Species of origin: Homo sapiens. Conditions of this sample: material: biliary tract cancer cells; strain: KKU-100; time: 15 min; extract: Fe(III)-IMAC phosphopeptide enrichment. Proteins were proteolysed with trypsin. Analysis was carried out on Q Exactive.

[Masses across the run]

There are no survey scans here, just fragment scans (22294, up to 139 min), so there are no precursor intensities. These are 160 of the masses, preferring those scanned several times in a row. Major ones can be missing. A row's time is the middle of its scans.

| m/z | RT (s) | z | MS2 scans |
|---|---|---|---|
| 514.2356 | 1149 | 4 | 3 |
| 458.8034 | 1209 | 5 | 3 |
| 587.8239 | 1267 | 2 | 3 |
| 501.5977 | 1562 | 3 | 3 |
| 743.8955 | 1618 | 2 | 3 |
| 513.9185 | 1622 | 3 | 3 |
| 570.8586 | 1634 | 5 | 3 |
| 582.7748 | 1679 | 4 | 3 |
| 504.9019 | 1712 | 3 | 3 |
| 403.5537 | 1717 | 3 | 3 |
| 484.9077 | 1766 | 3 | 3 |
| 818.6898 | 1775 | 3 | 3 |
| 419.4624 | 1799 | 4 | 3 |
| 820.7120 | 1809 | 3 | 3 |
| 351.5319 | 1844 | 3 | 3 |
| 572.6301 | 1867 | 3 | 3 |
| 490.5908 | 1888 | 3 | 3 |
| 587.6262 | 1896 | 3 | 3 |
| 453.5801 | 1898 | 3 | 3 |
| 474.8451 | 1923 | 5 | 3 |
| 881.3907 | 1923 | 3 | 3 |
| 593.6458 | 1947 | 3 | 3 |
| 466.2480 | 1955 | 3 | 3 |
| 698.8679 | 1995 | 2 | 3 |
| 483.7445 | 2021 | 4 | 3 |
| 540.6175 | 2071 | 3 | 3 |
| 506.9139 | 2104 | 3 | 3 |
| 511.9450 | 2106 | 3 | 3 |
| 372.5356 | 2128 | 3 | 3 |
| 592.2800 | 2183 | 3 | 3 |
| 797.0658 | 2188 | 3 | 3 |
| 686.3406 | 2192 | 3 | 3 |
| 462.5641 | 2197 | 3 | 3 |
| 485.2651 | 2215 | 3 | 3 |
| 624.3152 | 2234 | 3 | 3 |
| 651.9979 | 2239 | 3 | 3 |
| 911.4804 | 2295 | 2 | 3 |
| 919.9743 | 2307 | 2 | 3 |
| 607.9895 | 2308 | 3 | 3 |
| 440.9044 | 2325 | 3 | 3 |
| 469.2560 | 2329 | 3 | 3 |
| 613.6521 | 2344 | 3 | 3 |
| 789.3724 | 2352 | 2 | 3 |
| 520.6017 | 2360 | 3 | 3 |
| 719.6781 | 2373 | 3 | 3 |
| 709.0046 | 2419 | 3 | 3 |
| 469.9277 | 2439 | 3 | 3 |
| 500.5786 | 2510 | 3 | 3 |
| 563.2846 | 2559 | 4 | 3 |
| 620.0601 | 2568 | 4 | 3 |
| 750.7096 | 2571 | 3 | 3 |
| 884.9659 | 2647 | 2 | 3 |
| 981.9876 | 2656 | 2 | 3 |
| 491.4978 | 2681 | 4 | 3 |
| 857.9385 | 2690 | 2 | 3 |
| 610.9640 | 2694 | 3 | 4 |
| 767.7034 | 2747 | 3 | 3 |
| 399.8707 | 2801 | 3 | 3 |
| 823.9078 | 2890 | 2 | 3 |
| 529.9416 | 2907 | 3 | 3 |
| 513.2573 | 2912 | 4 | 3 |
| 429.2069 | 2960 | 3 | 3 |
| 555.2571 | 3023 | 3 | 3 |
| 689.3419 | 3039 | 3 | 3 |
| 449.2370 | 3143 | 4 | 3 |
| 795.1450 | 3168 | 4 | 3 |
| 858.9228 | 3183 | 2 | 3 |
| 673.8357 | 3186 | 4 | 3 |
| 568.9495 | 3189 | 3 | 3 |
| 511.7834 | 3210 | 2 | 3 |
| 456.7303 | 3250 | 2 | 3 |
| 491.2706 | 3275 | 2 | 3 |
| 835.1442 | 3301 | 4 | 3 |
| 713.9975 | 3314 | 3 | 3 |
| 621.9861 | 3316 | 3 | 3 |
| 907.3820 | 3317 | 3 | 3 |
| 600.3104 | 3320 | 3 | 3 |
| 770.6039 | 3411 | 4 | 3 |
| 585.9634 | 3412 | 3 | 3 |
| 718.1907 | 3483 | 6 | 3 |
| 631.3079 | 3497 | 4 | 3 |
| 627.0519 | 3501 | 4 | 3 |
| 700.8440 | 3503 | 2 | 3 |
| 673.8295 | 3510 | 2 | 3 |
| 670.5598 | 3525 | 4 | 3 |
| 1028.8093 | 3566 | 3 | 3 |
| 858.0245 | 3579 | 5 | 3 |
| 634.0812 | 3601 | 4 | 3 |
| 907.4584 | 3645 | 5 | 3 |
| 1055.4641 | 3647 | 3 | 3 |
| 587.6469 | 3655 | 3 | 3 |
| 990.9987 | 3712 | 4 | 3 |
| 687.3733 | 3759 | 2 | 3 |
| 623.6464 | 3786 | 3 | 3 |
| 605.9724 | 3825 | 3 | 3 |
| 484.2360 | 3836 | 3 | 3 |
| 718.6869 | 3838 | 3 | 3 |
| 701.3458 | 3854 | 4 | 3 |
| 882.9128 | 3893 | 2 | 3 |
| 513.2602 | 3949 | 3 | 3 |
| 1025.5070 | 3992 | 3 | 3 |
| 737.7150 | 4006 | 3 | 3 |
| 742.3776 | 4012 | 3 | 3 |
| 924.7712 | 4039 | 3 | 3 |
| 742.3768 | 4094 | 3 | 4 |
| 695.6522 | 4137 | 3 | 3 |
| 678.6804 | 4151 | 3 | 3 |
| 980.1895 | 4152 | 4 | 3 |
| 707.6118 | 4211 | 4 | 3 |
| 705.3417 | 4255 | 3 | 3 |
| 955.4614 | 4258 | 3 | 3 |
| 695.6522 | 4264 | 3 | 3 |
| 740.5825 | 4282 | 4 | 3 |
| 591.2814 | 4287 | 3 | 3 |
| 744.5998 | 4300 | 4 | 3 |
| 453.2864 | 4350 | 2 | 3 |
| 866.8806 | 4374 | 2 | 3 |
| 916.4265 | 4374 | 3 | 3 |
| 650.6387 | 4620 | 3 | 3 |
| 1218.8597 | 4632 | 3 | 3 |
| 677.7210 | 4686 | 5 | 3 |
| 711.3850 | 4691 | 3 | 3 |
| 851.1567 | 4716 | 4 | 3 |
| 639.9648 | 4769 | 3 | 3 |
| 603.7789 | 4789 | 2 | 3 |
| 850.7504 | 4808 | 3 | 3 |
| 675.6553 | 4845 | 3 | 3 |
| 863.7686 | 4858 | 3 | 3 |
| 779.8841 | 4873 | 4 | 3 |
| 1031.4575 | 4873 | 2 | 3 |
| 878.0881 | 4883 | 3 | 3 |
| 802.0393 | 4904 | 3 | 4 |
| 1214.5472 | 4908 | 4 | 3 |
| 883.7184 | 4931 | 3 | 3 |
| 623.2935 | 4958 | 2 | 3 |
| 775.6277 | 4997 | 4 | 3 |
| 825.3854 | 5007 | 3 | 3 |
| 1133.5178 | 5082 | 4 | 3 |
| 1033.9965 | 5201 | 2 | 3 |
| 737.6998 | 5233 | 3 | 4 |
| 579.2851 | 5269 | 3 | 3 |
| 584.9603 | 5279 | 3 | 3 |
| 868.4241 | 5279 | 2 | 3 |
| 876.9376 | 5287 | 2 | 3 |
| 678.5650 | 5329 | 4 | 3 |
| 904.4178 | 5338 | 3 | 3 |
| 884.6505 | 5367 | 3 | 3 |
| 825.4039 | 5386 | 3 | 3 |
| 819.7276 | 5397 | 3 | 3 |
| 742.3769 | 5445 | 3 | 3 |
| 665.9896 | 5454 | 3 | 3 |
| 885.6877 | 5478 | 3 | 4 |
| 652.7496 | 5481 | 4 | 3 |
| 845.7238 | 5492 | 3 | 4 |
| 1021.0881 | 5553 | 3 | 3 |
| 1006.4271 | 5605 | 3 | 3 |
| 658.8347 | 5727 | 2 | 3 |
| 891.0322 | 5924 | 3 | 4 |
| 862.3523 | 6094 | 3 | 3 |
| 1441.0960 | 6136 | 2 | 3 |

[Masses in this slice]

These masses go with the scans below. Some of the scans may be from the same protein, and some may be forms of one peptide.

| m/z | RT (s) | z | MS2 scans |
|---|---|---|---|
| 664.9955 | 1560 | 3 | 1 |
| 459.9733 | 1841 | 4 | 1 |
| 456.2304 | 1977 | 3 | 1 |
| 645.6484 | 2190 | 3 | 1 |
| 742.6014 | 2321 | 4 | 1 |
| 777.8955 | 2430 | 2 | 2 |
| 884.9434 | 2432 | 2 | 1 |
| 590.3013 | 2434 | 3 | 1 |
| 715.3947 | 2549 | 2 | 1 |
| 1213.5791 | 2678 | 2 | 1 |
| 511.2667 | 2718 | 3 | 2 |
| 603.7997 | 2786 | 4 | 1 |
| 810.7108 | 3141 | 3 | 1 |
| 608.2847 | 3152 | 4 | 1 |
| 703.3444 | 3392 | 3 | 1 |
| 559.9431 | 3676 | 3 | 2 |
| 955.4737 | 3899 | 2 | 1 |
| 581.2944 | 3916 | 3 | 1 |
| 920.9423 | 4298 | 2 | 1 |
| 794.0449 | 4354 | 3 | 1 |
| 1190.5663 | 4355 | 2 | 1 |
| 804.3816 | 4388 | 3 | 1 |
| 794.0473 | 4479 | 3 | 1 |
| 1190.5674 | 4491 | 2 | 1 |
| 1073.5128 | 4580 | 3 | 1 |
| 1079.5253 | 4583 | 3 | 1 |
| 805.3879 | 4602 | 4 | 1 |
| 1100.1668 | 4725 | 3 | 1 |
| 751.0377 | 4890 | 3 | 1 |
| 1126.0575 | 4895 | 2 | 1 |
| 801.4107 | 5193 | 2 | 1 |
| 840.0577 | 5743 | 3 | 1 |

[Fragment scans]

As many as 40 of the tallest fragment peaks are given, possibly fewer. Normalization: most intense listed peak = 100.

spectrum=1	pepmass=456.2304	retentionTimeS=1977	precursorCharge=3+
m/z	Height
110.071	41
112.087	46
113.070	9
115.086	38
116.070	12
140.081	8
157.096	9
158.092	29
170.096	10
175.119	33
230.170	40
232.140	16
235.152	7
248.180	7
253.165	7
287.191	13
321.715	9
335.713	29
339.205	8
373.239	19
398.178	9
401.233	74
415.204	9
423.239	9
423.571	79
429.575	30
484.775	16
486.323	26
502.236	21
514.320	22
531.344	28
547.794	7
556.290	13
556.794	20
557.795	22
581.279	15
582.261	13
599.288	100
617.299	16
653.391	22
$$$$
Plausible peptides:
#1 [TMT6plex]-GNLRPSNS[Phospho]GR | 95%
Matched peaks: {"112.09": "imm R-NH3", "158.09": "y1-NH3", "175.12": "y1", "230.17": "whole tag", "232.14": "y2", "287.19": "b1", "335.71": "b4(2+)", "373.24": "a2", "401.23": "b2", "415.20": "y4-H3PO4", "423.57": "precursor-H3PO4(3+)", "484.78": "b7(2+)", "486.32": "a3", "502.24": "y5-H3PO4", "514.32": "b3", "547.79": "b9-H3PO4(2+)", "599.29": "y6-H3PO4", "653.39": "b4-NH3"}

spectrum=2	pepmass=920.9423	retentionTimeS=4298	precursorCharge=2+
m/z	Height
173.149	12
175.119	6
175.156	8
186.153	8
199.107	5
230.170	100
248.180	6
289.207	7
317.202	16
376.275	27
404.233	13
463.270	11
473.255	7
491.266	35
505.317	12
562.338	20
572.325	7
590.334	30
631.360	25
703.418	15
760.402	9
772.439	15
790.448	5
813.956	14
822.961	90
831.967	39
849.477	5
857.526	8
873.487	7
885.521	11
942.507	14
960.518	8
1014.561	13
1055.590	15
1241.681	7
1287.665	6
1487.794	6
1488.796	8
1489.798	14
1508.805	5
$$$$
Plausible peptides:
#1 [TMT6plex]-SSSVLS[Phospho]LEGS[Phospho]EK[TMT6plex] | 99%
Matched peaks: {"230.17": "whole tag", "289.21": "a1", "317.20": "b1", "376.28": "y1", "404.23": "b2", "463.27": "a3", "473.26": "b3-H2O", "491.27": "b3", "505.32": "y2", "562.34": "a4", "572.33": "b4-H2O", "590.33": "b4", "631.36": "y4-H3PO4", "703.42": "b5", "760.40": "y5-H3PO4", "772.44": "b6-H3PO4", "873.49": "y6-H3PO4", "885.52": "b7-H3PO4", "1014.56": "b8-H3PO4"}

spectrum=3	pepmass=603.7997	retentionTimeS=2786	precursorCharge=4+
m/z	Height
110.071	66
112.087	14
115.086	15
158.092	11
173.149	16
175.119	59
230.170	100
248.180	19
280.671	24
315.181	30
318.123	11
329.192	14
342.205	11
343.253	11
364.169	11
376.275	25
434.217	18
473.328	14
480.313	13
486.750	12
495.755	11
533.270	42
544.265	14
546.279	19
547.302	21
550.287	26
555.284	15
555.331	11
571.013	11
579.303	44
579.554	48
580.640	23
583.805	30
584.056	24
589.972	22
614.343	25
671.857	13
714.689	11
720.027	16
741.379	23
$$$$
Plausible peptides:
#1 [TMT6plex]-SSRS[Phospho]VEDDK[TMT6plex]EGHLVC[Carbamidomethyl]R | 75%
#2 [TMT6plex]-S[Phospho]SRSVEDDK[TMT6plex]EGHLVC[Carbamidomethyl]R | 10%
#3 [TMT6plex]-SS[Phospho]RSVEDDK[TMT6plex]EGHLVC[Carbamidomethyl]R | 10%
Too few site-determining ions to place the modification firmly.
Matched peaks for the first candidate: {"110.07": "imm H", "112.09": "imm R-NH3", "158.09": "y1-NH3", "175.12": "y1", "230.17": "whole tag", "280.67": "b3(2+)", "315.18": "b4-H3PO4(2+)", "318.12": "y2-NH3", "364.17": "b4(2+)", "434.22": "y3", "486.75": "b7-H3PO4(2+)", "544.27": "b8-H3PO4(2+)", "547.30": "y4", "579.30": "precursor-H3PO4(4+)", "579.55": "precursor-H3PO4(4+)+i", "614.34": "y8(2+)", "671.86": "y9(2+)", "741.38": "y6"}

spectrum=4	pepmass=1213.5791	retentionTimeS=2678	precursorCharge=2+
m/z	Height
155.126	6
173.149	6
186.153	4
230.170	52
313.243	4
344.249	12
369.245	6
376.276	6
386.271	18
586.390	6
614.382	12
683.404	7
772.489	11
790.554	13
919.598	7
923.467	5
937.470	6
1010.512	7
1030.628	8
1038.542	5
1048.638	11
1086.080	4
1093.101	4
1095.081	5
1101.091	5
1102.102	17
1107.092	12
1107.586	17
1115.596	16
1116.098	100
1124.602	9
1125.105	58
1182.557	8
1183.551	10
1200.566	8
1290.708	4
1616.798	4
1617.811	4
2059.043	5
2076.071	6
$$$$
Plausible peptides:
#1 [TMT6plex]-RVES[Phospho]EES[Phospho]GDEEGK[TMT6plex]K[TMT6plex] | 99%
Matched peaks: {"230.17": "whole tag", "376.28": "y1", "386.27": "b1", "586.39": "a3", "614.38": "b3", "683.40": "b4-H3PO4", "790.55": "y3", "919.60": "y4", "1030.63": "y5-H2O", "1048.64": "y5"}

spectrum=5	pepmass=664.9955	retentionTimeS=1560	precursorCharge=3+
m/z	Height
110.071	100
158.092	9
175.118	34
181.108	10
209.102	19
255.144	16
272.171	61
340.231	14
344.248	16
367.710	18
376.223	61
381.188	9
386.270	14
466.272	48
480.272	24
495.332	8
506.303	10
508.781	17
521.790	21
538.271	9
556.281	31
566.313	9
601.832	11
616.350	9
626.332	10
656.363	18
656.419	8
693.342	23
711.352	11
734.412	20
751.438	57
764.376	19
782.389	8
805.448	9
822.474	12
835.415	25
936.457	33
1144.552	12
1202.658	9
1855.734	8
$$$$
Plausible peptides:
#1 [TMT6plex]-RHLDAHTAAHSQS[Phospho]PR | 90%
#2 [TMT6plex]-RHLDAHTAAHS[Phospho]QSPR | 5%
Too few site-determining ions to place the modification firmly.
Matched peaks for the first candidate: {"110.07": "imm H", "158.09": "y1-NH3", "175.12": "y1", "181.11": "int. AH-CO", "209.10": "int. AH", "255.14": "y2-NH3", "272.17": "y2", "367.71": "b4-NH3(2+)", "376.22": "b4(2+)", "381.19": "int. AHTA", "386.27": "b1", "480.27": "b6(2+)", "495.33": "a2", "506.30": "b2-NH3", "521.79": "b7-H2O(2+)", "556.28": "y5-H3PO4", "566.31": "b8(2+)", "601.83": "b9(2+)", "693.34": "y6-H3PO4", "734.41": "b4-NH3", "751.44": "b4", "764.38": "y7-H3PO4", "805.45": "b5-NH3", "822.47": "b5", "835.42": "y8-H3PO4", "936.46": "y9-H3PO4", "1144.55": "y11-H3PO4", "1202.66": "b9"}

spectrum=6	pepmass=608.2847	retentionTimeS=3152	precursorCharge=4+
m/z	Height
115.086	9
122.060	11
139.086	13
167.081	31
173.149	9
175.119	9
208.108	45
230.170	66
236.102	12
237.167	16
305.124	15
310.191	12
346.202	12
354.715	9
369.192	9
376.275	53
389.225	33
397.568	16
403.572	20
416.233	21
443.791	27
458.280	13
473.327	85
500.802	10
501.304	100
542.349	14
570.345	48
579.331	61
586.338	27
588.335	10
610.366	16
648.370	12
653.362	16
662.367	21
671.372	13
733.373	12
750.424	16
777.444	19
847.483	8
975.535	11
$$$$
Plausible peptides:
#1 [TMT6plex]-GEIK[TMT6plex]DSS[Phospho]PSSS[Phospho]PS[Phospho]PK[TMT6plex] | 55%
#2 [TMT6plex]-GEIK[TMT6plex]DSS[Phospho]PSS[Phospho]SPS[Phospho]PK[TMT6plex] | 15%
#3 [TMT6plex]-GEIK[TMT6plex]DS[Phospho]SPSSS[Phospho]PS[Phospho]PK[TMT6plex] | 10%
#4 [TMT6plex]-GEIK[TMT6plex]DSSPS[Phospho]SS[Phospho]PS[Phospho]PK[TMT6plex] | 5%
#5 none of these | 15%
Too few site-determining ions to place the modification firmly.
Matched peaks for the first candidate: {"230.17": "whole tag", "237.17": "y2(2+)", "369.19": "y4(2+)", "376.28": "y1", "416.23": "b2", "443.79": "b4(2+)", "473.33": "y2", "501.30": "b5(2+)", "542.35": "y3-H3PO4", "579.33": "b7-H3PO4(2+)", "671.37": "b9-H3PO4(2+)"}

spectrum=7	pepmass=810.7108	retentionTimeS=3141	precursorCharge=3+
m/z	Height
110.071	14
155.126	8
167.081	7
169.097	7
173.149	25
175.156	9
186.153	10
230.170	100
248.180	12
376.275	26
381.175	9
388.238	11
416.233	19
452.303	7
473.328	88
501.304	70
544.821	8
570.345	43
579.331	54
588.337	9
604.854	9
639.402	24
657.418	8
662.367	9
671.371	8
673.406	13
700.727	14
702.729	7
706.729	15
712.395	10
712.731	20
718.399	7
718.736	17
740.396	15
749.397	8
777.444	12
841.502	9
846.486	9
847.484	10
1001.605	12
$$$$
Plausible peptides:
#1 [TMT6plex]-GEIK[TMT6plex]DSS[Phospho]PSSS[Phospho]PS[Phospho]PK[TMT6plex] | 55%
#2 [TMT6plex]-GEIK[TMT6plex]DSS[Phospho]PSS[Phospho]SPS[Phospho]PK[TMT6plex] | 15%
#3 [TMT6plex]-GEIK[TMT6plex]DSS[Phospho]PSS[Phospho]S[Phospho]PSPK[TMT6plex] | 15%
#4 none of these | 15%
Too few site-determining ions to place the modification firmly.
Matched peaks for the first candidate: {"230.17": "whole tag", "376.28": "y1", "388.24": "a2", "416.23": "b2", "473.33": "y2", "501.30": "b5(2+)", "544.82": "b6(2+)", "579.33": "b7-H3PO4(2+)", "639.40": "y4-H3PO4", "671.37": "b9-H3PO4(2+)", "673.41": "int. IK[TMT6plex]DS", "1001.61": "b5"}

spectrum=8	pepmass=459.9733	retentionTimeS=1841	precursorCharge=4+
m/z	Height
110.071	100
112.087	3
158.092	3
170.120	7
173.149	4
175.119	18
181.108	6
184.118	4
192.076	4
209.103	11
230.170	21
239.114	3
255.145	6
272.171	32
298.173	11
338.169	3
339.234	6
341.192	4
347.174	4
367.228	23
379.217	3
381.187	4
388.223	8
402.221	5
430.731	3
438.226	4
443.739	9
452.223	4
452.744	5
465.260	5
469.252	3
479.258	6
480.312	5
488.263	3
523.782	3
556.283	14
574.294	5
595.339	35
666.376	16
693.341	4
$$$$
Relative to scan 5, this peptide measures about 156.10 Da lighter. Recurring here: that scan's y1 and y2. Shifted by that mass, divided by the ion's charge: scan 5's b4 to 595.34 (b3 here), b4(2+) to 298.17 (b3(2+) here), b5 to 666.38 (b4 here), b6(2+) to 402.22 (b5(2+) here), b8(2+) to 488.26 (b7(2+) here).
Plausible peptides:
#1 [TMT6plex]-HLDAHTAAHSQS[Phospho]PR | 98%
Matched peaks: {"110.07": "imm H", "112.09": "imm R-NH3", "158.09": "y1-NH3", "175.12": "y1", "181.11": "int. AH-CO", "184.12": "b1(2+)", "209.10": "int. AH", "230.17": "whole tag", "239.11": "int. HT", "255.15": "y2-NH3", "272.17": "y2", "298.17": "b3(2+)", "339.23": "a1", "341.19": "y3-H3PO4", "347.17": "y6-H3PO4(2+)", "367.23": "b1", "381.19": "int. AHTA", "402.22": "b5(2+)", "443.74": "b6-H2O(2+)", "452.74": "b6(2+)", "469.25": "y4-H3PO4", "479.26": "b7-H2O(2+)", "480.31": "b2", "488.26": "b7(2+)", "523.78": "b8(2+)", "556.28": "y5-H3PO4", "595.34": "b3", "666.38": "b4", "693.34": "y6-H3PO4"}

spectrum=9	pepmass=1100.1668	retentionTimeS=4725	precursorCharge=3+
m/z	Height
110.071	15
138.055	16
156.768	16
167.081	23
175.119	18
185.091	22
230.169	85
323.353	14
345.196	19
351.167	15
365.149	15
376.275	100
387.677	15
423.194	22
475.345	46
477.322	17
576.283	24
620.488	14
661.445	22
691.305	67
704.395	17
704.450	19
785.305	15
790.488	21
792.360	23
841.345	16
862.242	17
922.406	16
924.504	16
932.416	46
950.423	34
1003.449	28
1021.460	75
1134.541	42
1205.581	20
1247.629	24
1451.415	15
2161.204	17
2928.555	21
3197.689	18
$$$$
Plausible peptides:
#1 [TMT6plex]-DSGSDTASAIIPS[Phospho]TT[Phospho]PSVDSDDESVVK[TMT6plex] | 15%
#2 [TMT6plex]-DSGSDTASAIIPSTT[Phospho]PSVDS[Phospho]DDESVVK[TMT6plex] | 15%
#3 [TMT6plex]-DSGSDTASAIIPSTT[Phospho]PS[Phospho]VDSDDESVVK[TMT6plex] | 15%
#4 [TMT6plex]-DSGSDTASAIIPST[Phospho]T[Phospho]PSVDSDDESVVK[TMT6plex] | 10%
#5 none of these | 45%
Too few site-determining ions to place the modification firmly.
Matched peaks for the first candidate: {"167.08": "int. PS-H2O", "185.09": "int. PS", "230.17": "whole tag", "345.20": "b1", "376.28": "y1", "475.35": "y2", "576.28": "b4", "661.45": "y4", "691.31": "b5", "790.49": "y5", "792.36": "b6", "932.42": "b8-H2O", "950.42": "b8", "1003.45": "b9-H2O", "1021.46": "b9", "1134.54": "b10", "1205.58": "y9-NH3", "1247.63": "b11"}

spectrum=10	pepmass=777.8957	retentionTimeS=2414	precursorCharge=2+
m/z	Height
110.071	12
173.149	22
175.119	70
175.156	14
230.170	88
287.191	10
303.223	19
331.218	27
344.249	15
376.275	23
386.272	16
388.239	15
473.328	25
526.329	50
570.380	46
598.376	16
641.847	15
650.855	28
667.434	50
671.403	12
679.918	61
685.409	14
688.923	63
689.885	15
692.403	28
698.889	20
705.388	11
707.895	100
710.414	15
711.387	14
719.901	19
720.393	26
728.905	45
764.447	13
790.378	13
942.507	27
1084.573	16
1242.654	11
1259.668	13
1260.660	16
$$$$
Plausible peptides:
#1 [TMT6plex]-TGPLSTSSPS[Phospho]RR | 45%
#2 [TMT6plex]-TGPLSTSS[Phospho]PSRR | 25%
#3 [TMT6plex]-TGPLSTS[Phospho]SPSRR | 10%
#4 [TMT6plex]-TGPLST[Phospho]SSPSRR | 5%
Too few site-determining ions to place the modification firmly.
Matched peaks for the first candidate: {"175.12": "y1", "230.17": "whole tag", "303.22": "a1", "331.22": "b1", "388.24": "b2", "570.38": "a4", "598.38": "b4", "641.85": "b11-H3PO4(2+)", "685.41": "b5", "728.91": "precursor-H3PO4(2+)", "942.51": "b8-H2O"}

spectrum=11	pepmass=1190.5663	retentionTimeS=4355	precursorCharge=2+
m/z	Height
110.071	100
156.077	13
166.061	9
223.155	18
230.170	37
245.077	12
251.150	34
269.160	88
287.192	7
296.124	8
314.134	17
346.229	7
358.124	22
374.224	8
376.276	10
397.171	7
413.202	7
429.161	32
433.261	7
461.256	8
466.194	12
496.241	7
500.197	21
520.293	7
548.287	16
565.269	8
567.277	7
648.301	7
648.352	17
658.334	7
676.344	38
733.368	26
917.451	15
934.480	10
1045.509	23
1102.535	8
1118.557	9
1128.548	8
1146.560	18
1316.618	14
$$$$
Plausible peptides:
#1 [TMT6plex]-GSSSQGPSQTST[Phospho]PTDVTAIHL | 65%
#2 [TMT6plex]-GSSSQGPSQTSTPT[Phospho]DVTAIHL | 20%
#3 [TMT6plex]-GSSSQGPSQTS[Phospho]TPTDVTAIHL | 10%
Too few site-determining ions to place the modification firmly.
Matched peaks for the first candidate: {"110.07": "imm H", "230.17": "whole tag", "251.15": "y2-H2O", "269.16": "y2", "287.19": "b1", "296.12": "int. PTD-H2O", "314.13": "int. PTD", "346.23": "a2", "374.22": "b2", "413.20": "int. PTDV", "433.26": "a3", "461.26": "b3", "520.29": "a4", "548.29": "b4", "565.27": "y10-H2O(2+)", "648.35": "a5", "658.33": "b5-H2O", "676.34": "b5", "733.37": "b6", "917.45": "b8", "1045.51": "b9", "1118.56": "a10", "1128.55": "b10-H2O", "1146.56": "b10", "1316.62": "b12-H3PO4"}

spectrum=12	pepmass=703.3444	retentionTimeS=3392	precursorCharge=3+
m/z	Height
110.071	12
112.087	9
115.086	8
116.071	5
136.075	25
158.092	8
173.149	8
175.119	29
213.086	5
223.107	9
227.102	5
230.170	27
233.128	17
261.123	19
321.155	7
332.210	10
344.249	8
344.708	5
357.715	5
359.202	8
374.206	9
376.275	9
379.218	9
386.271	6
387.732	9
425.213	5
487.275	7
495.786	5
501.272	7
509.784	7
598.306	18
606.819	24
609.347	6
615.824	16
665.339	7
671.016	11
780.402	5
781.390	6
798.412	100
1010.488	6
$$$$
Plausible peptides:
#1 [TMT6plex]-RYRS[Phospho]PEPDPYLSYR | 99%
Matched peaks: {"112.09": "imm R-NH3", "136.08": "imm Y", "158.09": "y1-NH3", "175.12": "y1", "213.09": "int. PD", "227.10": "int. PE", "230.17": "whole tag", "233.13": "int. PY-CO", "261.12": "int. PY", "321.16": "y2-NH3", "344.71": "b3-NH3(2+)", "374.21": "int. PYL", "386.27": "b1", "387.73": "b4-H3PO4(2+)", "425.21": "y3", "606.82": "b8-H3PO4(2+)", "780.40": "y6-H2O", "781.39": "y6-NH3", "798.41": "y6", "1010.49": "y8"}

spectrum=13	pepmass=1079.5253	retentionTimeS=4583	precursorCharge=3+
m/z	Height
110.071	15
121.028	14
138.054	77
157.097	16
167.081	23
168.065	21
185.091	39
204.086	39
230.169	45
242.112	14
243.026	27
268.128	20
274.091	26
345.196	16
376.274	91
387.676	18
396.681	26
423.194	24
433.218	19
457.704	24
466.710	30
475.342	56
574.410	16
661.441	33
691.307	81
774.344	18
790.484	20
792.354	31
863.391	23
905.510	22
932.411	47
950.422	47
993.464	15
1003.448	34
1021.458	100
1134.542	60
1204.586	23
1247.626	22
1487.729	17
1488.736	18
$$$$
Plausible peptides:
#1 [TMT6plex]-SRPNASGGAAC[Carbamidomethyl]S[Phospho]GPGPEPAVFC[Carbamidomethyl]EPVVK[TMT6plex] | 20%
#2 [TMT6plex]-SRPNAS[Phospho]GGAAC[Carbamidomethyl]SGPGPEPAVFC[Carbamidomethyl]EPVVK[TMT6plex] | 5%
#3 none of these | 75%
Too few site-determining ions to place the modification firmly.
Matched peaks for the first candidate: {"230.17": "whole tag", "376.27": "y1", "475.34": "y2", "574.41": "y3"}

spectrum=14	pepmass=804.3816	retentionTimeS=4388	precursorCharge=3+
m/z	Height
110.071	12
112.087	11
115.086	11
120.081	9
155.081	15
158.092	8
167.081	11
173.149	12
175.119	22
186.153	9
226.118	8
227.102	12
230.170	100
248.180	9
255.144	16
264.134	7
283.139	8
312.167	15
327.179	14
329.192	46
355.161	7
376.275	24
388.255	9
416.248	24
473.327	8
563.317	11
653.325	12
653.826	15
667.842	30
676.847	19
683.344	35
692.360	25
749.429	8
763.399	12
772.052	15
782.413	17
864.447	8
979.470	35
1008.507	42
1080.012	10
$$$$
Plausible peptides:
#1 [TMT6plex]-WFEATDSRT[Phospho]PEVPAGEGPR | 90%
#2 [TMT6plex]-WFEATDS[Phospho]RTPEVPAGEGPR | 10%
Too few site-determining ions to place the modification firmly.
Matched peaks for the first candidate: {"112.09": "imm R-NH3", "120.08": "imm F", "155.08": "int. GP", "158.09": "y1-NH3", "175.12": "y1", "226.12": "int. PAG", "227.10": "int. PE", "230.17": "whole tag", "255.14": "y2-NH3", "312.17": "y3-NH3", "329.19": "y3", "355.16": "int. PAGE", "388.26": "a1", "416.25": "b1", "563.32": "b2", "653.33": "b9-H3PO4(2+)", "653.83": "b9-H3PO4(2+)+i", "667.84": "y13-H3PO4(2+)", "683.34": "y7", "692.36": "b3", "763.40": "b4", "782.41": "y8", "864.45": "b5", "979.47": "b6", "1008.51": "y10"}

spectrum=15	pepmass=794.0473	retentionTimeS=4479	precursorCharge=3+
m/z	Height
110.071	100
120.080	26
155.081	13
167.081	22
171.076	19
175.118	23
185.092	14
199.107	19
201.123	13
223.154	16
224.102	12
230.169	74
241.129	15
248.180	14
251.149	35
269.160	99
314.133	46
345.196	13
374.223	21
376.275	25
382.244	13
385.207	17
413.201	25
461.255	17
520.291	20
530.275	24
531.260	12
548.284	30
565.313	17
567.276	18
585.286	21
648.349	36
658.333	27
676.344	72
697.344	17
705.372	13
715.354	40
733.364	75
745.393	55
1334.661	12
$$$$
Plausible peptides:
#1 [TMT6plex]-GSSSQGPSQTST[Phospho]PTDVTAIHL | 30%
#2 [TMT6plex]-GSSSQGPSQTSTPT[Phospho]DVTAIHL | 25%
#3 [TMT6plex]-GSSSQGPS[Phospho]QTSTPTDVTAIHL | 15%
#4 [TMT6plex]-GSSSQGPSQT[Phospho]STPTDVTAIHL | 10%
#5 none of these | 20%
Too few site-determining ions to place the modification firmly.
Matched peaks for the first candidate: {"110.07": "imm H", "155.08": "int. GP", "167.08": "int. PS-H2O", "185.09": "int. PS", "199.11": "int. PT", "201.12": "int. VT", "230.17": "whole tag", "251.15": "y2-H2O", "269.16": "y2", "314.13": "int. PTD", "374.22": "b2", "382.24": "y3", "413.20": "int. PTDV", "461.26": "b3", "520.29": "a4", "530.28": "b4-H2O", "548.28": "b4", "585.29": "int. PTDVTA", "648.35": "a5", "658.33": "b5-H2O", "676.34": "b5", "705.37": "a6", "715.35": "b6-H2O", "733.36": "b6"}

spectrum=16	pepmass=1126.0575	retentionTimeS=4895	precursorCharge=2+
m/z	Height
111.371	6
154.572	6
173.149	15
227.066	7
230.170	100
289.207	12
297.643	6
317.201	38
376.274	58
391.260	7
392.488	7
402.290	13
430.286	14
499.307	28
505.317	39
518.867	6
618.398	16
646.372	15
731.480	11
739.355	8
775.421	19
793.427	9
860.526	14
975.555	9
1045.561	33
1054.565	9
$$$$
Plausible peptides:
#1 [TMT6plex]-SLS[Phospho]FEM[Oxidation]QQDELIEK[TMT6plex] | 99%
Matched peaks: {"230.17": "whole tag", "289.21": "a1", "317.20": "b1", "376.27": "y1", "402.29": "a2", "430.29": "b2", "499.31": "b3-H3PO4", "505.32": "y2", "618.40": "y3", "646.37": "b4-H3PO4", "731.48": "y4", "775.42": "b5-H3PO4", "860.53": "y5", "975.56": "y6"}

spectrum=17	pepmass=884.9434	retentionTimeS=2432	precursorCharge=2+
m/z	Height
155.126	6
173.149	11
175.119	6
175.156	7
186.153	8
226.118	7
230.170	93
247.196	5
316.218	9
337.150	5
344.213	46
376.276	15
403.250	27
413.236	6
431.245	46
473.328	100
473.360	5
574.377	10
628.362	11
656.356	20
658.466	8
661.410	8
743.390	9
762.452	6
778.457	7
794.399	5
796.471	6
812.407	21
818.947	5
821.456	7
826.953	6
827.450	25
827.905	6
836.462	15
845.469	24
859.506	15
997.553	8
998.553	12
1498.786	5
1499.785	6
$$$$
Plausible peptides:
#1 [TMT6plex]-NSPQSS[Phospho]PTSTPK[TMT6plex] | 90%
Matched peaks: {"226.12": "int. PQ", "230.17": "whole tag", "316.22": "a1", "344.21": "b1", "376.28": "y1", "403.25": "a2", "413.24": "b2-H2O", "431.25": "b2", "473.33": "y2", "574.38": "y3", "628.36": "a4", "656.36": "b4", "661.41": "y4", "743.39": "b5", "762.45": "y5", "812.41": "b6-H3PO4", "859.51": "y6"}

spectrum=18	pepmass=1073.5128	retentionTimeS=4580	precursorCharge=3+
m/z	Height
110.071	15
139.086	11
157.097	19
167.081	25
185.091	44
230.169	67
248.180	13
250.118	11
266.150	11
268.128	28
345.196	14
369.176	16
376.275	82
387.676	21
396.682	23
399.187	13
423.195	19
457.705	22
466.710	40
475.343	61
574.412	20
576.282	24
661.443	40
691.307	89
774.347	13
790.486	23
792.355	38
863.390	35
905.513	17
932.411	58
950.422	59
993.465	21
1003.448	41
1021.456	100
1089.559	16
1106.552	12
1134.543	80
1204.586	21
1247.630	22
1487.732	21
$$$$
Plausible peptides:
#1 [TMT6plex]-DSGSDTASAIIPSTTPSVDS[Phospho]DDESVVK[TMT6plex] | 95%
Matched peaks: {"157.10": "int. PS-CO", "167.08": "int. PS-H2O", "185.09": "int. PS", "230.17": "whole tag", "345.20": "b1", "376.28": "y1", "399.19": "int. PSVD", "475.34": "y2", "574.41": "y3", "576.28": "b4", "661.44": "y4", "691.31": "b5", "774.35": "b6-H2O", "790.49": "y5", "792.36": "b6", "863.39": "b7", "905.51": "y6", "932.41": "b8-H2O", "950.42": "b8", "993.47": "a9", "1003.45": "b9-H2O", "1021.46": "b9", "1089.56": "y8-H3PO4", "1106.55": "a10", "1134.54": "b10", "1204.59": "y9-H3PO4", "1247.63": "b11", "1487.73": "y12-H3PO4"}

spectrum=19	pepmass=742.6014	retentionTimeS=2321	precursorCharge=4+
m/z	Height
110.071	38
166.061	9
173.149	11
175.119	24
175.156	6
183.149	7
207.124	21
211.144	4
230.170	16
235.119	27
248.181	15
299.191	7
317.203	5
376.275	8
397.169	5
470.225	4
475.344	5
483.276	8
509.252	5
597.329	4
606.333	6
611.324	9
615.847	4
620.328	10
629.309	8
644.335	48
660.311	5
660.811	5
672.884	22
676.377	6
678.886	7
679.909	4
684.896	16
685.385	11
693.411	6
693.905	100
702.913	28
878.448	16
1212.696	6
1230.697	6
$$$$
Plausible peptides:
#1 [TMT6plex]-S[Phospho]PSRPHPGGHPHSS[Phospho]PLAPHPISGDR at M+1 | 35%
#2 [TMT6plex]-S[Phospho]PSRPHPGGHPHS[Phospho]SPLAPHPISGDR at M+1 | 30%
#3 [TMT6plex]-SPS[Phospho]RPHPGGHPHSS[Phospho]PLAPHPISGDR at M+1 | 10%
#4 [TMT6plex]-SPS[Phospho]RPHPGGHPHS[Phospho]SPLAPHPISGDR at M+1 | 10%
Too few site-determining ions to place the modification firmly.
Matched peaks for the first candidate: {"110.07": "imm H", "175.12": "y1", "230.17": "whole tag", "397.17": "b1", "470.23": "int. PISGD", "483.28": "b3-H3PO4", "611.32": "b10-H3PO4(2+)", "644.34": "y6", "660.31": "b10(2+)", "660.81": "b10(2+)+i", "878.45": "y8"}

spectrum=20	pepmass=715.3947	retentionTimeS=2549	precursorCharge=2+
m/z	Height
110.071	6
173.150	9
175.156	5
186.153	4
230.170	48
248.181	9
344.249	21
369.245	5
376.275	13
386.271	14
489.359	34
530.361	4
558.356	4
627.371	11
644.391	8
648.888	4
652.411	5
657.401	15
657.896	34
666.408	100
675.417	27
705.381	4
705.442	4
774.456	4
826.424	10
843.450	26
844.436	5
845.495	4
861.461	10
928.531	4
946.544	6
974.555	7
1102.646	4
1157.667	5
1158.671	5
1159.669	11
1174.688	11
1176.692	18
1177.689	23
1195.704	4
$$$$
Plausible peptides:
#1 [TMT6plex]-RTAS[Phospho]TDLK[TMT6plex] | 85%
#2 [TMT6plex]-RTAST[Phospho]DLK[TMT6plex] | 10%
Too few site-determining ions to place the modification firmly.
Matched peaks for the first candidate: {"230.17": "whole tag", "376.28": "y1", "386.27": "b1", "489.36": "y2", "530.36": "a3", "558.36": "b3", "627.37": "b4-H3PO4", "666.41": "precursor-H3PO4(2+)", "774.46": "y5-H3PO4", "843.45": "b6-H3PO4", "845.50": "y6-H3PO4", "946.54": "y7-H3PO4"}

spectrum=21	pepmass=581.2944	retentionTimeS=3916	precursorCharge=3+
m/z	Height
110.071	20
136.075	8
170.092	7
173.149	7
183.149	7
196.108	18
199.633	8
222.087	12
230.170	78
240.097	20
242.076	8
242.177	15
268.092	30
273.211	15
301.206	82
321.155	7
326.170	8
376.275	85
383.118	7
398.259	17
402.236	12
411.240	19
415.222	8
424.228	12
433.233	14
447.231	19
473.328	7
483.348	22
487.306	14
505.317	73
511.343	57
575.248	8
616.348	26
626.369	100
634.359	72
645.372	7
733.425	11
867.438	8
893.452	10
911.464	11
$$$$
Plausible peptides:
#1 [TMT6plex]-APIDTS[Phospho]DVEEK[TMT6plex] | 65%
#2 [TMT6plex]-APIDT[Phospho]SDVEEK[TMT6plex] | 30%
Too few site-determining ions to place the modification firmly.
Matched peaks for the first candidate: {"230.17": "whole tag", "273.21": "a1", "301.21": "b1", "326.17": "int. PID", "376.28": "y1", "398.26": "b2", "483.35": "a3", "487.31": "y2-H2O", "505.32": "y2", "511.34": "b3", "616.35": "y3-H2O", "626.37": "b4", "634.36": "y3", "733.43": "y4", "911.46": "b7-H3PO4"}

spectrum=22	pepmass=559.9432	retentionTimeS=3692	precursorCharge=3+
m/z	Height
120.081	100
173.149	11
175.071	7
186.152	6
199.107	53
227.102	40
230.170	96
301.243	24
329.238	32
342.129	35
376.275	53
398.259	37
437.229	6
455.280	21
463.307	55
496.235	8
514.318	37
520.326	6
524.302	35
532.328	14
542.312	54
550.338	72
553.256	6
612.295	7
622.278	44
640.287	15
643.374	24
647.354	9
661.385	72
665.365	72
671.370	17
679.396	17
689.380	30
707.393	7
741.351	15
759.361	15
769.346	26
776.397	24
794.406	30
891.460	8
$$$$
Plausible peptides:
#1 [TMT6plex]-VS[Phospho]GSFPEDSSK[TMT6plex] | 99%
Matched peaks: {"120.08": "imm F", "175.07": "int. SS", "199.11": "int. PE-CO", "227.10": "int. PE", "230.17": "whole tag", "301.24": "a1", "329.24": "b1", "342.13": "int. PED", "376.28": "y1", "398.26": "b2-H3PO4", "437.23": "y6-H2O(2+)", "455.28": "b3-H3PO4", "463.31": "y2", "496.24": "b2", "532.33": "y3-H2O", "542.31": "b4-H3PO4", "550.34": "y3", "553.26": "b3", "612.30": "a4", "622.28": "b4-H2O", "640.29": "b4", "647.35": "y4-H2O", "665.37": "y4", "689.38": "b5-H3PO4", "769.35": "b5-H2O", "776.40": "y5-H2O", "794.41": "y5", "891.46": "y6"}

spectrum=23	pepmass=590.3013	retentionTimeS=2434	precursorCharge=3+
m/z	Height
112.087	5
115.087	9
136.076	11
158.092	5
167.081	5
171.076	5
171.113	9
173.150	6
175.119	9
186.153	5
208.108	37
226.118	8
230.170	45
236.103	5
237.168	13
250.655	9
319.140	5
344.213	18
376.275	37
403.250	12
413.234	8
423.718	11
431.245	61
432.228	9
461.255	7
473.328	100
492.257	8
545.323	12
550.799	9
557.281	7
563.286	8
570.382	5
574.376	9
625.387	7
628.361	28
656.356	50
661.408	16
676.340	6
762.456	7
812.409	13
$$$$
The same neutral mass as scan 17, at another charge and at about the same time. Shared peaks include that scan's b1, b2, b4, y1, y2, y3, y4 and y5.
Plausible peptides:
#1 [TMT6plex]-NSPQSS[Phospho]PTSTPK[TMT6plex] | 90%
#2 [TMT6plex]-NSPQS[Phospho]SPTSTPK[TMT6plex] | 10%
Too few site-determining ions to place the modification firmly.
Matched peaks for the first candidate: {"226.12": "int. PQ", "230.17": "whole tag", "237.17": "y2(2+)", "344.21": "b1", "376.28": "y1", "403.25": "a2", "413.23": "b2-H2O", "431.25": "b2", "473.33": "y2", "574.38": "y3", "628.36": "a4", "656.36": "b4", "661.41": "y4", "762.46": "y5", "812.41": "b6-H3PO4"}

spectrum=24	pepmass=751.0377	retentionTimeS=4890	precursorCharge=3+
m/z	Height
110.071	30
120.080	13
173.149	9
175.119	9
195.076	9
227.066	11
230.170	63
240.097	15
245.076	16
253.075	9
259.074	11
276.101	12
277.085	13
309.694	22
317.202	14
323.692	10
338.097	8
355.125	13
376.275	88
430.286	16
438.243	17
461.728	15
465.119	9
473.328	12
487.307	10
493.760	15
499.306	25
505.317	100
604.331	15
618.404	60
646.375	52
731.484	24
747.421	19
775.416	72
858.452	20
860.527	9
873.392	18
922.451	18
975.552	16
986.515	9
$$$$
The same neutral mass as scan 16, at another charge and at about the same time. The peaks in common include scan 16's b1, b2, y1, y2, y3, y4, y5 and y6.
Plausible peptides:
#1 [TMT6plex]-SLS[Phospho]FEM[Oxidation]QQDELIEK[TMT6plex] | 99%
Matched peaks: {"120.08": "imm F", "227.07": "int. DE-H2O", "230.17": "whole tag", "245.08": "int. DE", "259.07": "int. EM[Oxidation]-H2O", "276.10": "int. M[Oxidation]Q", "277.09": "int. EM[Oxidation]", "317.20": "b1", "376.28": "y1", "430.29": "b2", "487.31": "y2-H2O", "499.31": "b3-H3PO4", "505.32": "y2", "618.40": "y3", "646.38": "b4-H3PO4", "731.48": "y4", "775.42": "b5-H3PO4", "860.53": "y5", "873.39": "b5", "922.45": "b6-H3PO4", "975.55": "y6"}

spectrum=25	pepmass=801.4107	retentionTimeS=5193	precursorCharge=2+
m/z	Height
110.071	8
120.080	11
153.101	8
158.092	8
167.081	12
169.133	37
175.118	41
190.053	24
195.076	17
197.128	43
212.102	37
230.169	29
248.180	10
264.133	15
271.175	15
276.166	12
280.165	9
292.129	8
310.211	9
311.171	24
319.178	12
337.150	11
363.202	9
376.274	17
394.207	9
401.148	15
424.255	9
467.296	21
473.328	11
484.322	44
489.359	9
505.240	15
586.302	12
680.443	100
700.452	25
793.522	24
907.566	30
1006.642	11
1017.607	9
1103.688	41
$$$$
Plausible peptides:
#1 [Acetyl]-M[Oxidation]QT[Phospho]PVNIPVPVLR | 99%
Matched peaks: {"158.09": "y1-NH3", "169.13": "int. PV-CO", "175.12": "y1", "190.05": "b1", "197.13": "int. PV", "271.18": "y2-NH3", "310.21": "int. IPV", "311.17": "int. PVN", "401.15": "b3-H3PO4", "424.26": "int. PVNI", "467.30": "y4-NH3", "484.32": "y4", "680.44": "y6", "793.52": "y7", "907.57": "y8", "1006.64": "y9", "1103.69": "y10"}

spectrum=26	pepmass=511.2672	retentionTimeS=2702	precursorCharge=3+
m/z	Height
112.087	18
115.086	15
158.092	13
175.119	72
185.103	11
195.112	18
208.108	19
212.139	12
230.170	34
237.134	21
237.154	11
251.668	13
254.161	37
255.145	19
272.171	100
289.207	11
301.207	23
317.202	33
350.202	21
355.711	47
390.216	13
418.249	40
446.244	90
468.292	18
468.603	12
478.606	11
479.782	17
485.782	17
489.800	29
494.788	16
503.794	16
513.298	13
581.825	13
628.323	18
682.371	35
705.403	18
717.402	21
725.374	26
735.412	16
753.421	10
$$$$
Plausible peptides:
#1 [TMT6plex]-SEPRPPISS[Phospho]PR | 95%
Matched peaks: {"112.09": "imm R-NH3", "158.09": "y1-NH3", "175.12": "y1", "195.11": "int. PP", "230.17": "whole tag", "254.16": "y2-H2O", "255.15": "y2-NH3", "272.17": "y2", "289.21": "a1", "317.20": "b1", "350.20": "b4(2+)", "390.22": "b5-NH3(2+)", "418.25": "a2", "446.24": "b2", "478.61": "precursor-H3PO4(3+)", "494.79": "b7-H2O(2+)", "503.79": "b7(2+)", "581.83": "b9-H3PO4(2+)", "682.37": "b4-NH3", "735.41": "y7-H3PO4"}

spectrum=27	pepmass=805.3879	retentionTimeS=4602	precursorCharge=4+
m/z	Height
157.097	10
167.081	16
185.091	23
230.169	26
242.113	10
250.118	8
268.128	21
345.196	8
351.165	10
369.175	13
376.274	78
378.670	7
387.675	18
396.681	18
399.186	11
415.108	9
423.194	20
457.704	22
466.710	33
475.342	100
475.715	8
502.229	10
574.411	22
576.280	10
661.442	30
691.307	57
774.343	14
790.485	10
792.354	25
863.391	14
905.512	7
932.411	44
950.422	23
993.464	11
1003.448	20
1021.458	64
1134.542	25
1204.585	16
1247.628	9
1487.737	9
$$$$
Same neutral mass as scan 18, in a different charge state and at about the same time. Recurring here: that scan's b10, b11, y1, y2, y3, y4, y5 and y6.
Plausible peptides:
#1 [TMT6plex]-DSGSDTASAIIPSTTPSVDS[Phospho]DDESVVK[TMT6plex] | 55%
#2 [TMT6plex]-DSGSDTASAIIPSTT[Phospho]PSVDSDDESVVK[TMT6plex] | 15%
#3 [TMT6plex]-DSGSDTASAIIPSTTPS[Phospho]VDSDDESVVK[TMT6plex] | 15%
#4 [TMT6plex]-DSGSDTASAIIPS[Phospho]TTPSVDSDDESVVK[TMT6plex] | 5%
Too few site-determining ions to place the modification firmly.
Matched peaks for the first candidate: {"157.10": "int. PS-CO", "167.08": "int. PS-H2O", "185.09": "int. PS", "230.17": "whole tag", "345.20": "b1", "376.27": "y1", "399.19": "int. PSVD", "475.34": "y2", "574.41": "y3", "576.28": "b4", "661.44": "y4", "691.31": "b5", "774.34": "b6-H2O", "790.49": "y5", "792.35": "b6", "863.39": "b7", "905.51": "y6", "932.41": "b8-H2O", "950.42": "b8", "993.46": "a9", "1003.45": "b9-H2O", "1021.46": "b9", "1134.54": "b10", "1204.59": "y9-H3PO4", "1247.63": "b11", "1487.74": "y12-H3PO4"}

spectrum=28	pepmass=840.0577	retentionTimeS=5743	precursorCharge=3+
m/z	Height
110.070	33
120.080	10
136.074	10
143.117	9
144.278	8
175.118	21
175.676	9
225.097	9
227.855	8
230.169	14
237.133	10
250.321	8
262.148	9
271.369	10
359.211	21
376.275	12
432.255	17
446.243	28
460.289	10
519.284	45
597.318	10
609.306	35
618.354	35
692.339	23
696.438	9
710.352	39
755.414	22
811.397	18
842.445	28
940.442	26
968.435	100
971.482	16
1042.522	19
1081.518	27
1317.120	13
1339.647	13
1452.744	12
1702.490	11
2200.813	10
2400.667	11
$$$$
Plausible peptides:
#1 [TMT6plex]-ESYTEEIVS[Phospho]EAESHVSGISR | 99%
Matched peaks: {"110.07": "imm H", "136.07": "imm Y", "175.12": "y1", "225.10": "int. SH", "230.17": "whole tag", "237.13": "int. HV", "262.15": "y2", "359.21": "b1", "432.26": "y4", "446.24": "b2", "519.28": "y5", "609.31": "b3", "618.35": "y6", "692.34": "b4-H2O", "710.35": "b4", "755.41": "y7", "842.45": "y8", "940.44": "a6", "968.44": "b6", "971.48": "y9", "1042.52": "y10", "1081.52": "b7", "1339.65": "y13-H3PO4", "1452.74": "y14-H3PO4"}

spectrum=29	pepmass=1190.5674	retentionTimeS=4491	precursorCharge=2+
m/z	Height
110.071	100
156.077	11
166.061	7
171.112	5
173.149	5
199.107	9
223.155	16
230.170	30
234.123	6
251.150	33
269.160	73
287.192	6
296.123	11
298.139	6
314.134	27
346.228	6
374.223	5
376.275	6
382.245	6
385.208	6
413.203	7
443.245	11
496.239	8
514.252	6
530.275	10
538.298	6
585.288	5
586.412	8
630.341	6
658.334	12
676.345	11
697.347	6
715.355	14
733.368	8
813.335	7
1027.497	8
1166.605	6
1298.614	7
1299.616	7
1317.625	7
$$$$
Plausible peptides:
#1 [TMT6plex]-GSS[Phospho]SQGPSQTSTPTDVTAIHL | 25%
#2 [TMT6plex]-GSSSQGPS[Phospho]QTSTPTDVTAIHL | 25%
#3 [TMT6plex]-GSSS[Phospho]QGPSQTSTPTDVTAIHL | 15%
#4 [TMT6plex]-GSSSQGPSQTST[Phospho]PTDVTAIHL | 10%
#5 none of these | 25%
Too few site-determining ions to place the modification firmly.
Matched peaks for the first candidate: {"110.07": "imm H", "171.11": "int. TP-CO", "199.11": "int. TP", "230.17": "whole tag", "251.15": "y2-H2O", "269.16": "y2", "287.19": "b1", "296.12": "int. PTD-H2O", "314.13": "int. PTD", "346.23": "a2", "374.22": "b2", "382.25": "y3", "413.20": "int. PTDV", "443.25": "b3-H3PO4", "514.25": "int. PTDVT", "530.28": "b4-H3PO4", "585.29": "int. PTDVTA", "658.33": "b5-H3PO4", "715.36": "b6-H3PO4", "813.34": "b6", "1027.50": "b9-H3PO4"}

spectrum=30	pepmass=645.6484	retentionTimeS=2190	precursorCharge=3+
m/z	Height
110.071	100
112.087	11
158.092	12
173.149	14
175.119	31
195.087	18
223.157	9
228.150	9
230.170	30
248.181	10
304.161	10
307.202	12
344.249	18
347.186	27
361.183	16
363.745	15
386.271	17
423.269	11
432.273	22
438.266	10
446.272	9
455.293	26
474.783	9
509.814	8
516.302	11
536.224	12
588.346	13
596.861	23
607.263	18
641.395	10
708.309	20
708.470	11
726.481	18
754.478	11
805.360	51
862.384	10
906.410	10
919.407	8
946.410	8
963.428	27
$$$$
Plausible peptides:
#1 [TMT6plex]-RS[Phospho]PALHGTPTAGC[Carbamidomethyl]GSR at M+1 | 55%
#2 [TMT6plex]-RSPALHGT[Phospho]PTAGC[Carbamidomethyl]GSR at M+1 | 45%
Too few site-determining ions to place the modification firmly.
Matched peaks for the first candidate: {"110.07": "imm H", "112.09": "imm R-NH3", "158.09": "y1-NH3", "175.12": "y1", "195.09": "int. HG", "228.15": "b2-H3PO4(2+)", "230.17": "whole tag", "361.18": "b4(2+)", "386.27": "b1", "455.29": "b2-H3PO4", "516.30": "b8-H3PO4(2+)", "536.22": "y5", "607.26": "y6", "708.31": "y7", "805.36": "y8", "906.41": "y9", "946.41": "y10-NH3", "963.43": "y10"}

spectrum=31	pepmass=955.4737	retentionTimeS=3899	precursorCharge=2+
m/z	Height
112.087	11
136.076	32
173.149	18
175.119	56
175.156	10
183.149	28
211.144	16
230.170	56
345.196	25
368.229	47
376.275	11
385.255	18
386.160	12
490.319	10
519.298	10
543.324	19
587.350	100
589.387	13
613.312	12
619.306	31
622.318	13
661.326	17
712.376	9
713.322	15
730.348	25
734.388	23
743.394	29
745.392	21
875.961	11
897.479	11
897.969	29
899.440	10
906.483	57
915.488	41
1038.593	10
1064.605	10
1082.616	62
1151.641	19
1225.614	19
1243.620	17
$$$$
Plausible peptides:
#1 [TMT6plex]-DC[Carbamidomethyl]RS[Phospho]PGLLDTTPIR | 90%
Matched peaks: {"112.09": "imm R-NH3", "175.12": "y1", "183.15": "int. PI-CO", "211.14": "int. PI", "230.17": "whole tag", "345.20": "b1", "368.23": "y3-NH3", "385.26": "y3", "587.35": "y5", "613.31": "b9-H3PO4(2+)", "661.33": "b3", "730.35": "b4-H3PO4", "734.39": "y13-H3PO4(2+)", "906.48": "precursor-H3PO4(2+)", "1064.61": "y10-H2O", "1082.62": "y10", "1151.64": "y11-H3PO4", "1225.61": "b9-H3PO4"}

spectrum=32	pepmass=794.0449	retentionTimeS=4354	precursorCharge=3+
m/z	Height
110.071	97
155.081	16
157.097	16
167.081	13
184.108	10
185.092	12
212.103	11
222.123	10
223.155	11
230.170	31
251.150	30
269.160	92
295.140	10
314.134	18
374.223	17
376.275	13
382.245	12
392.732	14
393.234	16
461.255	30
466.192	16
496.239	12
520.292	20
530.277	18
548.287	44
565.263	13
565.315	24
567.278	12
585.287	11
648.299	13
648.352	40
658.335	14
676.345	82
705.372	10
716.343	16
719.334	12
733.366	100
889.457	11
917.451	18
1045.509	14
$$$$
Plausible peptides:
#1 [TMT6plex]-GSSSQGPSQTST[Phospho]PTDVTAIHL | 60%
#2 [TMT6plex]-GSSSQGPSQTS[Phospho]TPTDVTAIHL | 15%
#3 [TMT6plex]-GSSSQGPSQT[Phospho]STPTDVTAIHL | 5%
#4 [TMT6plex]-GSSSQGPSQTSTPT[Phospho]DVTAIHL | 5%
Too few site-determining ions to place the modification firmly.
Matched peaks for the first candidate: {"110.07": "imm H", "155.08": "int. GP", "157.10": "int. PS-CO", "167.08": "int. PS-H2O", "185.09": "int. PS", "230.17": "whole tag", "251.15": "y2-H2O", "269.16": "y2", "314.13": "int. PTD", "374.22": "b2", "382.25": "y3", "461.26": "b3", "520.29": "a4", "530.28": "b4-H2O", "548.29": "b4", "565.26": "y10-H2O(2+)", "585.29": "int. PTDVTA", "648.35": "a5", "658.34": "b5-H2O", "676.35": "b5", "705.37": "a6", "716.34": "b6-NH3", "733.37": "b6", "889.46": "a8", "917.45": "b8", "1045.51": "b9"}

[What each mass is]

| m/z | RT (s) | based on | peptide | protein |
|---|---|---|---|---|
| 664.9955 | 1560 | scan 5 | [TMT6plex]-RHLDAHTAAHSQS[Phospho]PR (site uncertain) | SUN1 |
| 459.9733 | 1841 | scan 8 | [TMT6plex]-HLDAHTAAHSQS[Phospho]PR | SUN1 |
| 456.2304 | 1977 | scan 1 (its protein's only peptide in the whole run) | [TMT6plex]-GNLRPSNS[Phospho]GR | LTN1 (rests on one peptide) |
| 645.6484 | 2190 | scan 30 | [TMT6plex]-RS[Phospho]PALHGTPTAGC[Carbamidomethyl]GSR at M+1 (site uncertain) | SLX4 |
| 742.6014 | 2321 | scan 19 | [TMT6plex]-S[Phospho]PSRPHPGGHPHSS[Phospho]PLAPHPISGDR at M+1 (site uncertain) | SLX4 |
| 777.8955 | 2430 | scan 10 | [TMT6plex]-TGPLSTSSPS[Phospho]RR (site uncertain) | SLX4 |
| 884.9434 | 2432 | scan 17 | [TMT6plex]-NSPQSS[Phospho]PTSTPK[TMT6plex] | IVNS1ABP |
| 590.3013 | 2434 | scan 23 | [TMT6plex]-NSPQSS[Phospho]PTSTPK[TMT6plex] (site uncertain) | IVNS1ABP |
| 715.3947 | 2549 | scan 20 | [TMT6plex]-RTAS[Phospho]TDLK[TMT6plex] (site uncertain) | RAB11FIP1 |
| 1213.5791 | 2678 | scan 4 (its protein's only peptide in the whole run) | [TMT6plex]-RVES[Phospho]EES[Phospho]GDEEGK[TMT6plex]K[TMT6plex] | PPP1R7 (rests on one peptide) |
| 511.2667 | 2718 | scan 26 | [TMT6plex]-SEPRPPISS[Phospho]PR | RAB11FIP1 |
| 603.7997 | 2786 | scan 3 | [TMT6plex]-SSRS[Phospho]VEDDK[TMT6plex]EGHLVC[Carbamidomethyl]R (site uncertain) | CLK3 |
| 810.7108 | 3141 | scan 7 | [TMT6plex]-GEIK[TMT6plex]DSS[Phospho]PSSS[Phospho]PS[Phospho]PK[TMT6plex] (site uncertain) | RAB11FIP1 |
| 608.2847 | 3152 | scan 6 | [TMT6plex]-GEIK[TMT6plex]DSS[Phospho]PSSS[Phospho]PS[Phospho]PK[TMT6plex] (site uncertain) | RAB11FIP1 |
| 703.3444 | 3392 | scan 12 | [TMT6plex]-RYRS[Phospho]PEPDPYLSYR | CLK3 |
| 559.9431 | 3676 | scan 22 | [TMT6plex]-VS[Phospho]GSFPEDSSK[TMT6plex] | STX7 |
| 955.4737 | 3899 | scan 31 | [TMT6plex]-DC[Carbamidomethyl]RS[Phospho]PGLLDTTPIR | SLX4 |
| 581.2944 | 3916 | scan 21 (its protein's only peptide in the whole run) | [TMT6plex]-APIDTS[Phospho]DVEEK[TMT6plex] (site uncertain) | EXOSC9 (rests on one peptide) |
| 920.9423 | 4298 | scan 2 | [TMT6plex]-SSSVLS[Phospho]LEGS[Phospho]EK[TMT6plex] | PLEKHG3 |
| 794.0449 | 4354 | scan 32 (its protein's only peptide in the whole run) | [TMT6plex]-GSSSQGPSQTST[Phospho]PTDVTAIHL (site uncertain) | CCND3 (rests on one peptide) |
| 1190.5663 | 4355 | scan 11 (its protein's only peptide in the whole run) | [TMT6plex]-GSSSQGPSQTST[Phospho]PTDVTAIHL (site uncertain) | CCND3 (rests on one peptide) |
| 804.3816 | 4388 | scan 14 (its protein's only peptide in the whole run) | [TMT6plex]-WFEATDSRT[Phospho]PEVPAGEGPR (site uncertain) | TRIOBP (rests on one peptide) |
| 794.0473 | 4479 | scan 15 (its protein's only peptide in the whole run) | [TMT6plex]-GSSSQGPSQTST[Phospho]PTDVTAIHL (only a guess) | CCND3, if the peptide is right (rests on one peptide) |
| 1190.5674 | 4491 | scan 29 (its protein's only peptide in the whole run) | [TMT6plex]-GSS[Phospho]SQGPSQTSTPTDVTAIHL (only a guess) | CCND3, if the peptide is right (rests on one peptide) |
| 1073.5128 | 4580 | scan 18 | [TMT6plex]-DSGSDTASAIIPSTTPSVDS[Phospho]DDESVVK[TMT6plex] | RAB11FIP1 |
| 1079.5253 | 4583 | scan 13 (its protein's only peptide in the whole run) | [TMT6plex]-SRPNASGGAAC[Carbamidomethyl]S[Phospho]GPGPEPAVFC[Carbamidomethyl]EPVVK[TMT6plex] (only a guess) | PDE12, if the peptide is right (rests on one peptide) |
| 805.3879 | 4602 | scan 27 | [TMT6plex]-DSGSDTASAIIPSTTPSVDS[Phospho]DDESVVK[TMT6plex] (site uncertain) | RAB11FIP1 |
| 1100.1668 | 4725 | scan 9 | [TMT6plex]-DSGSDTASAIIPS[Phospho]TT[Phospho]PSVDSDDESVVK[TMT6plex] (only a guess) | RAB11FIP1, if the peptide is right |
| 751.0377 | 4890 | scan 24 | [TMT6plex]-SLS[Phospho]FEM[Oxidation]QQDELIEK[TMT6plex] | IVNS1ABP |
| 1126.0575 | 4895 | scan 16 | [TMT6plex]-SLS[Phospho]FEM[Oxidation]QQDELIEK[TMT6plex] | IVNS1ABP |
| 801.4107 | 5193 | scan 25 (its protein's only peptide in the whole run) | [Acetyl]-M[Oxidation]QT[Phospho]PVNIPVPVLR | GEMIN7 (rests on one peptide) |
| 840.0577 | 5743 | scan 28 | [TMT6plex]-ESYTEEIVS[Phospho]EAESHVSGISR | DNTTIP2 |

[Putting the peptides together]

- Scans 3 and 12: 2 peptides of Dual specificity protein kinase CLK3 (CLK3, P49761). These scans cover residues 6-19 and 132-147 of its 490 residues.
- Scans 5 and 8: 2 peptides of Isoform 8 of SUN domain-containing protein 1 (SUN1, O94901-9). These scans cover residues 321-335 of its 916 residues.
- Scans 6, 7, 18, 20, 26 and 27: 4 peptides of Rab11 family-interacting protein 1 (RAB11FIP1, Q6WKZ4). These scans cover residues 183-209, 277-284, 333-347 and 521-531 of its 1283 residues. Scan 9 may belong here too.
- Scans 10, 19, 30 and 31: 4 peptides of Structure-specific endonuclease subunit SLX4 (SLX4, Q8IY92). These scans cover residues 583-598, 1342-1366, 1446-1457 and 1466-1479 of its 1834 residues.
- Scans 16, 17, 23 and 24: 2 peptides of Influenza virus NS1A-binding protein (IVNS1ABP, Q9Y6Y0). These scans cover residues 321-332 and 336-349 of its 642 residues.